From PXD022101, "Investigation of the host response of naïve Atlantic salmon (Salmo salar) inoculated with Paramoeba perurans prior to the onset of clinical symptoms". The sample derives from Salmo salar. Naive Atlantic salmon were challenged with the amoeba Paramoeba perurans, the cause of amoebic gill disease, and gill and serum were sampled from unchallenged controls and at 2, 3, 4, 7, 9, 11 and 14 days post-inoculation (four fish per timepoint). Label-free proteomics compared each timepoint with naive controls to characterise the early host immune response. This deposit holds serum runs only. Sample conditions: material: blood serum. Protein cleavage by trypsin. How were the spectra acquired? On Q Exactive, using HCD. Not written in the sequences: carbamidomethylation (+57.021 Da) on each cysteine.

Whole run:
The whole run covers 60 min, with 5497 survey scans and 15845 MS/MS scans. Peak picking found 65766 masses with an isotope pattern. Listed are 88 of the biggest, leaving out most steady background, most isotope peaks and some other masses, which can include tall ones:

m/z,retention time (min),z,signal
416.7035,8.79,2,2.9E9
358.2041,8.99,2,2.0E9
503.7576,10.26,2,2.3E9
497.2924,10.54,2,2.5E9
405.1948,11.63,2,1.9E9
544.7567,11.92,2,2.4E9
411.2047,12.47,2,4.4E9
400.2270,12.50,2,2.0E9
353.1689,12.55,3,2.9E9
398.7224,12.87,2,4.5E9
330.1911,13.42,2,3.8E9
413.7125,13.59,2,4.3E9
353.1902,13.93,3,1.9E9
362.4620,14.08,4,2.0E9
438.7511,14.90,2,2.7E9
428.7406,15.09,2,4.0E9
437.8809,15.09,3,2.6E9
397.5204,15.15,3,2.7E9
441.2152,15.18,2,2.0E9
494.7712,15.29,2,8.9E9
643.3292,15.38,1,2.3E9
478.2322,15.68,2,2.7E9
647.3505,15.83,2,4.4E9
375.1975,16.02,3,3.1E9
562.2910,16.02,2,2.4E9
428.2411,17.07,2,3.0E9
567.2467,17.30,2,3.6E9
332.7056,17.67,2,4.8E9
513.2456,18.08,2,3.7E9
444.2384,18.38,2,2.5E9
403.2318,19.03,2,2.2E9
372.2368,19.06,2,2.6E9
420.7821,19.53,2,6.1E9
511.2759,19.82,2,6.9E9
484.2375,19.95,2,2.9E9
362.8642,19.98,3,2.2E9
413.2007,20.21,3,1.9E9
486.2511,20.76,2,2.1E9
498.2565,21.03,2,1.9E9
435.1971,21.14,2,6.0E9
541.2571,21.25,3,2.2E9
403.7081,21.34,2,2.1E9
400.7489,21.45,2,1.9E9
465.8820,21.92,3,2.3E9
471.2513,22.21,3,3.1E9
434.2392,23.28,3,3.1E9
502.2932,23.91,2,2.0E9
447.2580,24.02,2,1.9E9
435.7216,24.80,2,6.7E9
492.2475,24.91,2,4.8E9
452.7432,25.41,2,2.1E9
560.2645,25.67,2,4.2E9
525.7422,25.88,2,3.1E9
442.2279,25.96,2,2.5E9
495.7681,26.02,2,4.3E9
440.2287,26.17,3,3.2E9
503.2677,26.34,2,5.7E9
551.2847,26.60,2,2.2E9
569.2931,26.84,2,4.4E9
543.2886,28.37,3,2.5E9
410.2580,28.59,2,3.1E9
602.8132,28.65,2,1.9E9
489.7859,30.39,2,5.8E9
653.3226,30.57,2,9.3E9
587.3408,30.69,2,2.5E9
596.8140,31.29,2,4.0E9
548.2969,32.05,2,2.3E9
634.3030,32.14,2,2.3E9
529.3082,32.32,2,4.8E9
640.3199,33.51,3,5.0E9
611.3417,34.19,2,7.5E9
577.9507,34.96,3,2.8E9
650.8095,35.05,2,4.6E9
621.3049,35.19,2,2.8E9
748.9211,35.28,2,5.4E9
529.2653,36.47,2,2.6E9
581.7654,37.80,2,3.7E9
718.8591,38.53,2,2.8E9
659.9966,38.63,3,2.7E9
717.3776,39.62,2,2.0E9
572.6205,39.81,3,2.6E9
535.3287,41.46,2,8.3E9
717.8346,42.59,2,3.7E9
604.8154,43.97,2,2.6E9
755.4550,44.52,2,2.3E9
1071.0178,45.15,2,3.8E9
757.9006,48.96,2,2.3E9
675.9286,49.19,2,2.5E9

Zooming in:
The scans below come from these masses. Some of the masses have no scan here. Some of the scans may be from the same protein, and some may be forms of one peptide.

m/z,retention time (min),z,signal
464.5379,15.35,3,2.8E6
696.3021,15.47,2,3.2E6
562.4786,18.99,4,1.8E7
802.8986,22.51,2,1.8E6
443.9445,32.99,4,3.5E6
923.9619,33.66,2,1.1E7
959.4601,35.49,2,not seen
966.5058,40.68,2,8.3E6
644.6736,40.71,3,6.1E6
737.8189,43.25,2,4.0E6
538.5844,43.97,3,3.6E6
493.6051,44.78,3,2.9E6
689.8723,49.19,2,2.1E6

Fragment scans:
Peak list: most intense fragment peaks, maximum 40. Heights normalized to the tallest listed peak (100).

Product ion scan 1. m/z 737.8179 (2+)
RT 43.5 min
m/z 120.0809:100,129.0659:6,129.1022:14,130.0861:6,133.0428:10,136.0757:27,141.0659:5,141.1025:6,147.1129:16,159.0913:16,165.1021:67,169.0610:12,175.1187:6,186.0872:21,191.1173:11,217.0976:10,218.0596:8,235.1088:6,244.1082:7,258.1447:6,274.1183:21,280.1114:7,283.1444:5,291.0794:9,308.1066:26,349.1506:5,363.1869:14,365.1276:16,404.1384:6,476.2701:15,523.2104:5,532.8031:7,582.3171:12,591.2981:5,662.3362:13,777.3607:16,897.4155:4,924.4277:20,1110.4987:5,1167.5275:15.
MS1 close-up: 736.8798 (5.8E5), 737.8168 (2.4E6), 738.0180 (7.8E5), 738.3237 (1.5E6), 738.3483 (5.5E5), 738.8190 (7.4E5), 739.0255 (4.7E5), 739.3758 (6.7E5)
Top hit: FCGWFDADLSEK
Posterior probability: 99%
Assignments:
120.0809,F immonium
129.1022,y1-H2O
130.0861,y1-NH3
133.0428,C(cam) immonium
147.1129,y1
159.0913,W immonium
218.0596,int CG
244.1082,int GW
258.1447,y2-H2O
280.1114,a2
308.1066,b2
363.1869,y3
365.1276,b3
404.1384,int CGW
476.2701,y4
591.2981,y5
662.3362,y6
777.3607,y7
924.4277,y8
1110.4987,y9
1167.5275,y10

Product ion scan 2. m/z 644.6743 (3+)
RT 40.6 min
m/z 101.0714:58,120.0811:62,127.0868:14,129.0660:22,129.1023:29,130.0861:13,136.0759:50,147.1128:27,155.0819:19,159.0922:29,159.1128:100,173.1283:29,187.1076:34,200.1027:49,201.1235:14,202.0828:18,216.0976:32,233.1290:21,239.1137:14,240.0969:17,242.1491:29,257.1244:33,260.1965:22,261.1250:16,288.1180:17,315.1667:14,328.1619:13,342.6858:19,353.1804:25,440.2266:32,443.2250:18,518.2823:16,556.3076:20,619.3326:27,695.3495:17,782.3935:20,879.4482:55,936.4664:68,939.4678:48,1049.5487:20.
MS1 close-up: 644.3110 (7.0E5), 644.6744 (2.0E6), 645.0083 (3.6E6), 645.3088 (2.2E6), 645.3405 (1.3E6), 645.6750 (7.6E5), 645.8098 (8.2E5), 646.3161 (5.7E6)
Top hit: SVQQLQAQLGPYTEELK
Posterior probability: 99%
Assignments:
101.0714,Q immonium
127.0868,int GP-CO
129.1023,y1-H2O
130.0861,y1-NH3
136.0759,Y immonium
147.1128,y1
155.0819,int GP
159.1128,a2
187.1076,b2
200.1027,int QA
233.1290,int PY-CO
242.1491,int QL
257.1244,int QQ
260.1965,y2
261.1250,int PY
315.1667,b3
328.1619,int QAQ
440.2266,y7++
443.2250,b4
518.2823,y4
556.3076,b5
619.3326,y5
782.3935,y6
879.4482,y7
936.4664,y8
1049.5487,y9

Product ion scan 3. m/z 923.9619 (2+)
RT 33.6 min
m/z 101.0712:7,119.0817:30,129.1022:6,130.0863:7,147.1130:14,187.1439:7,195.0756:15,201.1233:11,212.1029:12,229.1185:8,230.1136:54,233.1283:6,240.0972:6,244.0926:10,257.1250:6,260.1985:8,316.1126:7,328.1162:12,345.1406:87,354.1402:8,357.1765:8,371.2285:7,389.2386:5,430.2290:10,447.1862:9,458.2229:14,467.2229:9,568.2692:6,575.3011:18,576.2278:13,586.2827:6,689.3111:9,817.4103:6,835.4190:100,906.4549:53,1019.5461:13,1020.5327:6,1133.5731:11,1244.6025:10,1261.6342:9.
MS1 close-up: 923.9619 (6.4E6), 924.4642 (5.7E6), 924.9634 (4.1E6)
Top hit: TQDLQQNLAPYGEELK
Posterior probability: 99%
Assignments:
101.0712,Q immonium
129.1022,y1-H2O
130.0863,y1-NH3
147.1130,y1
201.1233,int DL-CO
212.1029,b2-H2O
229.1185,int DL
230.1136,b2
244.0926,int QD
257.1250,int QQ
260.1985,y2
316.1126,int GEE
328.1162,b3-NH3
345.1406,b3
357.1765,int QDL
371.2285,y3-H2O
389.2386,y3
430.2290,a4
447.1862,int PYGE
458.2229,b4
568.2692,b5-H2O
575.3011,y5
576.2278,int PYGEE
586.2827,b5
689.3111,int PYGEEL
817.4103,y7-H2O
835.4190,y7
906.4549,y8
1019.5461,y9
1133.5731,y10
1244.6025,y11-NH3
1261.6342,y11

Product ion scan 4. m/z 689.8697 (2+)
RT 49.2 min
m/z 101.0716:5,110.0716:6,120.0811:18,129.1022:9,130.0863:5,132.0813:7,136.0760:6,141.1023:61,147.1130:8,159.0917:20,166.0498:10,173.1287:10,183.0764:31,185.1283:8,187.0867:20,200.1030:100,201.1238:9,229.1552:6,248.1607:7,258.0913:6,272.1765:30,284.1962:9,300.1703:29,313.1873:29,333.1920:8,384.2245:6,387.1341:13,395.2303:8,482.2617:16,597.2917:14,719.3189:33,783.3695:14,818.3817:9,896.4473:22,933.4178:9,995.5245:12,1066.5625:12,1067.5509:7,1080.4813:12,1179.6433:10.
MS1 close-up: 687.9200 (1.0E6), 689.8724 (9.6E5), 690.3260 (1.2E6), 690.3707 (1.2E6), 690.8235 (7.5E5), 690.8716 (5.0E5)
Top hit: AQLAVLWDSFTK
Posterior probability: 99%
Assignments:
101.0716,Q immonium
120.0811,F immonium
129.1022,y1-H2O
130.0863,y1-NH3
147.1130,y1
159.0917,W immonium
183.0764,b2-NH3
185.1283,int LA
200.1030,b2
248.1607,y2
272.1765,int LW-CO
284.1962,int LAV
300.1703,int LW
313.1873,b3
384.2245,b4
395.2303,y3
482.2617,y4
597.2917,y5
783.3695,y6
896.4473,y7
995.5245,y8
1066.5625,y9
1179.6433,y10

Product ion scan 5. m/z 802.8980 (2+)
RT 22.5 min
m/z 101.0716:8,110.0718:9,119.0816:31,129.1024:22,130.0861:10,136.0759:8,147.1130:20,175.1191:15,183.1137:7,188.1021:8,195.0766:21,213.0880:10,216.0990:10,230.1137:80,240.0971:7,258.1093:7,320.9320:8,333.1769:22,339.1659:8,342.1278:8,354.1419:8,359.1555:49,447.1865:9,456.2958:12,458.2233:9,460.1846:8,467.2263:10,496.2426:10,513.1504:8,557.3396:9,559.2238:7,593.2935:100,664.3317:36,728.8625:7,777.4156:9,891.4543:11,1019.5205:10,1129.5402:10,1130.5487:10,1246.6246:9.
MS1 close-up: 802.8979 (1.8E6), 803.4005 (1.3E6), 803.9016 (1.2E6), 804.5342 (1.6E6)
Top hit: TQEVQQNLAPYGEK
Posterior probability: 99%
Assignments:
101.0716,Q immonium
129.1024,y1-H2O
130.0861,y1-NH3
136.0759,Y immonium
147.1130,y1
213.0880,b2-NH3
230.1137,b2
240.0971,int QE-H2O
258.1093,int QE
333.1769,y3
342.1278,b3-NH3
359.1555,b3
447.1865,int PYGE
458.2233,b4
496.2426,y4
593.2935,y5
664.3317,y6
777.4156,y7
891.4543,y8
1019.5205,y9
1130.5487,y10-NH3

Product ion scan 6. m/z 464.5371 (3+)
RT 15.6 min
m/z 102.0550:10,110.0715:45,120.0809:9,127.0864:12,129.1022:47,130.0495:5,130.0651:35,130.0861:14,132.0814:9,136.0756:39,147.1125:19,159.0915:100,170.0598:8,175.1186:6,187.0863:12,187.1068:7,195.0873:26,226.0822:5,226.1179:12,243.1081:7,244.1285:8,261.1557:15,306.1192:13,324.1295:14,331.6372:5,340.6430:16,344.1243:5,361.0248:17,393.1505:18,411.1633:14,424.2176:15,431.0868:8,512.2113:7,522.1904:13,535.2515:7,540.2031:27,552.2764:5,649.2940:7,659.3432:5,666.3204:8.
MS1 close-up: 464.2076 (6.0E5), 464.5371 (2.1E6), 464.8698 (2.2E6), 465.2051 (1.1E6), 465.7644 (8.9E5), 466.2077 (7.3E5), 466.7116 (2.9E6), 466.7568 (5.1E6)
Top hit: HGESEWNQYNK
Posterior probability: 99%
Assignments:
102.0550,E immonium
110.0715,H immonium
129.1022,y1-H2O
130.0861,y1-NH3
136.0756,Y immonium
147.1125,y1
159.0915,W immonium
195.0873,b2
243.1081,int NQ
244.1285,y2-NH3
261.1557,y2
306.1192,b3-H2O
324.1295,b3
393.1505,b4-H2O
411.1633,b4
424.2176,y3
512.2113,a5
522.1904,b5-H2O
535.2515,y4-NH3
540.2031,b5
552.2764,y4
649.2940,y5-NH3
666.3204,y5

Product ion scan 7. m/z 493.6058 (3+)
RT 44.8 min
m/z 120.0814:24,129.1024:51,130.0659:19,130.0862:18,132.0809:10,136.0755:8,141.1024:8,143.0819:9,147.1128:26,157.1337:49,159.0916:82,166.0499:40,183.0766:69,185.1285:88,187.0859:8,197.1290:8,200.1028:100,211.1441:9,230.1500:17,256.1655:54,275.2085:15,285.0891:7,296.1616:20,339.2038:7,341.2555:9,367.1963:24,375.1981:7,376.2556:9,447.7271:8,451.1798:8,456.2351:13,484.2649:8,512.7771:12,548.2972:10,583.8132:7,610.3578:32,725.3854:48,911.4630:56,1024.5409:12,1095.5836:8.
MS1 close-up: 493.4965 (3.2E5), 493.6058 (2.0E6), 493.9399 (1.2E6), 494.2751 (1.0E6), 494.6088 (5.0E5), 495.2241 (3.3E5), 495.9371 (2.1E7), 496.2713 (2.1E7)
Top hit: AQLAALWDSFTKK
Posterior probability: 99%
Assignments:
120.0814,F immonium
129.1024,y1-H2O
130.0862,y1-NH3
143.0819,int AA
147.1128,y1
157.1337,int LA-CO
159.0916,W immonium
183.0766,b2-NH3
185.1285,int LA
200.1028,b2
230.1500,int TK
256.1655,int LAA
275.2085,y2
296.1616,b3-NH3
367.1963,b4-NH3
376.2556,y3
451.1798,int DSFT
456.2351,y7++
512.7771,y8++
548.2972,y9++
583.8132,y10++
610.3578,y5
725.3854,y6
911.4630,y7
1024.5409,y8
1095.5836,y9

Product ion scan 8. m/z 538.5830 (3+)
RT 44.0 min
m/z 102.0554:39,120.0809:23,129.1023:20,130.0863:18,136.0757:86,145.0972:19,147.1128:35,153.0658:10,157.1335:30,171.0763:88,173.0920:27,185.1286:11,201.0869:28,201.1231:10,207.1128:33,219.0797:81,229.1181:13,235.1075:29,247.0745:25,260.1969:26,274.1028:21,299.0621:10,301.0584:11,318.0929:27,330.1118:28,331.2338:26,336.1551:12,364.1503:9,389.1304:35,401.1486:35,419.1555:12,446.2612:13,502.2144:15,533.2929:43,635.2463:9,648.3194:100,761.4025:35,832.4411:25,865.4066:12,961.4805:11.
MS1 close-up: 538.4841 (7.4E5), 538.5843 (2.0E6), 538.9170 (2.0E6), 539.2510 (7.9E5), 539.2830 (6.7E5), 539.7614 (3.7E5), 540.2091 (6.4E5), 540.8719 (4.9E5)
Top hit: DMTAYAEALDSDALK
Posterior probability: 99%
Assignments:
102.0554,E immonium
129.1023,y1-H2O
130.0863,y1-NH3
136.0757,Y immonium
145.0972,int TA-CO
147.1128,y1
157.1335,int AL-CO
173.0920,int TA
185.1286,int AL
201.0869,int AE
201.1231,int LD-CO
207.1128,int AY-CO
219.0797,a2
229.1181,int LD
235.1075,int AY
247.0745,b2
260.1969,y2
274.1028,int SDA
318.0929,int DSD
330.1118,b3-H2O
331.2338,y3
336.1551,int TAY
364.1503,int YAE
389.1304,int DSDA
401.1486,b4-H2O
419.1555,b4
446.2612,y4
533.2929,y5
635.2463,b6-H2O
648.3194,y6
761.4025,y7
832.4411,y8
961.4805,y9

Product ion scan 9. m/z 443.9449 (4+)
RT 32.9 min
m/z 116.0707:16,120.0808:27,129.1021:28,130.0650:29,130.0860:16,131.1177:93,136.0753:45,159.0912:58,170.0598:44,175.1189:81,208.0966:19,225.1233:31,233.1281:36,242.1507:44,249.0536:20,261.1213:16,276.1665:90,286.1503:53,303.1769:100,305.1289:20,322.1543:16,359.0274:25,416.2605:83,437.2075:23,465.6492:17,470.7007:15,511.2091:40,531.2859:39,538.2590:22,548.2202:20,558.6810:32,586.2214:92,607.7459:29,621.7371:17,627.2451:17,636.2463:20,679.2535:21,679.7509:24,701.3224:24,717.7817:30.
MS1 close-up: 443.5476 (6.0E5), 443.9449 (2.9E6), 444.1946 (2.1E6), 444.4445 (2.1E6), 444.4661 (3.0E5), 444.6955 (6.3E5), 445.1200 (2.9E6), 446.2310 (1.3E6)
Top hit: LQPYSDEWNADIQR with a calcium ion in place of two protons (+37.947 Da) (unlocalised)
Posterior probability: 90%
Assignments:
136.0753,Y immonium
159.0912,W immonium
175.1189,y1
225.1233,b2-NH3
233.1281,int PY-CO
242.1507,b2
261.1213,int PY
286.1503,y2-NH3
303.1769,y2
416.2605,y3
531.2859,y4
627.2451,y10-H2O++
636.2463,y10++
717.7817,y11++

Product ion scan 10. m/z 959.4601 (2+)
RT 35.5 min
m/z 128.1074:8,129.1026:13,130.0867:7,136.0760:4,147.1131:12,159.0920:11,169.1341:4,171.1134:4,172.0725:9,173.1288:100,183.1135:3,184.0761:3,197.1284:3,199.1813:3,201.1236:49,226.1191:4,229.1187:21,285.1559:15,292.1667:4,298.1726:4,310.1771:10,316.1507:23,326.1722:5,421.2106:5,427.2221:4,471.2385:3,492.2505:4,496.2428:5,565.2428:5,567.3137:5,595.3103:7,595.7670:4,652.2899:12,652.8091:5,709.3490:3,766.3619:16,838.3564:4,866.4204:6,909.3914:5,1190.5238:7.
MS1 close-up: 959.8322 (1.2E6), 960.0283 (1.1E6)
Top hit: NGLWQDQSQQQLDMVK
Posterior probability: 80%
Assignments:
129.1026,y1-H2O
130.0867,y1-NH3
147.1131,y1
159.0920,W immonium
172.0725,b2
285.1559,b3
471.2385,b4
492.2505,y4

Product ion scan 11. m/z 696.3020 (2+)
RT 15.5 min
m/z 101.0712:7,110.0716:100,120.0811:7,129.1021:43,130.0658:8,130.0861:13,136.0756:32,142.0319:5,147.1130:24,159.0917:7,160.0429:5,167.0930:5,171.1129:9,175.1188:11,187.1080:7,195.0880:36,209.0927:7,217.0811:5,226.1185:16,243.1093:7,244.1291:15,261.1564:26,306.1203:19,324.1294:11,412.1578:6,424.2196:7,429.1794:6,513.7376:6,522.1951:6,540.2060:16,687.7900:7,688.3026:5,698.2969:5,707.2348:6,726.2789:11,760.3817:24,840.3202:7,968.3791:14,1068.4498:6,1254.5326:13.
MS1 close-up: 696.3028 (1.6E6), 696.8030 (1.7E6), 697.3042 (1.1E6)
Same neutral mass as scan 6, at another charge and at about the same time. The peaks in common include that scan's b2, b3, b5, y1, y2 and y3.
Top hit: HGESEWNQYNK
Posterior probability: 99%
Assignments:
101.0712,Q immonium
110.0716,H immonium
129.1021,y1-H2O
130.0861,y1-NH3
136.0756,Y immonium
147.1130,y1
159.0917,W immonium
167.0930,a2
195.0880,b2
217.0811,int ES
243.1093,int NQ
244.1291,y2-NH3
261.1564,y2
306.1203,b3-H2O
324.1294,b3
412.1578,b7-NH3++
424.2196,y3
522.1951,b5-H2O
540.2060,b5
687.7900,prec-NH3++
726.2789,b6
840.3202,b7
968.3791,b8
1254.5326,y10

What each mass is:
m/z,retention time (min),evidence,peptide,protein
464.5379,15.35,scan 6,HGESEWNQYNK,Phosphoglycerate mutase (B5DGT9)
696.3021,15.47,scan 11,HGESEWNQYNK,Phosphoglycerate mutase (B5DGT9)
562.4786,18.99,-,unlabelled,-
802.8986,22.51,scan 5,TQEVQQNLAPYGEK,a variant or close relative of APOA4
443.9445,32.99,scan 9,"LQPYSDEWNADIQR, carrying a calcium ion in place of two protons (+37.947 Da) at an undetermined site",APOA4
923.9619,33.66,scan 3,TQDLQQNLAPYGEELK,APOA4
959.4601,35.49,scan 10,NGLWQDQSQQQLDMVK (uncertain),"APOA4, if the peptide is right"
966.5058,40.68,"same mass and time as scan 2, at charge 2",SVQQLQAQLGPYTEELK,APOA4
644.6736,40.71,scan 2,SVQQLQAQLGPYTEELK,APOA4
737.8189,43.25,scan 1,FCGWFDADLSEK,Phosphoglycerate mutase (B5DGT9)
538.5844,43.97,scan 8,DMTAYAEALDSDALK,APOA4
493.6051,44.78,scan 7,AQLAALWDSFTKK,APOA4
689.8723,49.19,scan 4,AQLAVLWDSFTK,a variant or close relative of APOA4

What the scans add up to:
- Scans 1, 6 and 11: 2 peptides of Phosphoglycerate mutase (LOC100194644, B5DGT9). These scans cover residues 12-34 of its 255 residues.
- Scans 2, 3, 4, 5, 7, 8 and 9: 7 peptides of Apolipoprotein A-IV (APOA4, B5XCQ3) or of its close relatives. Scan 10 may belong here too.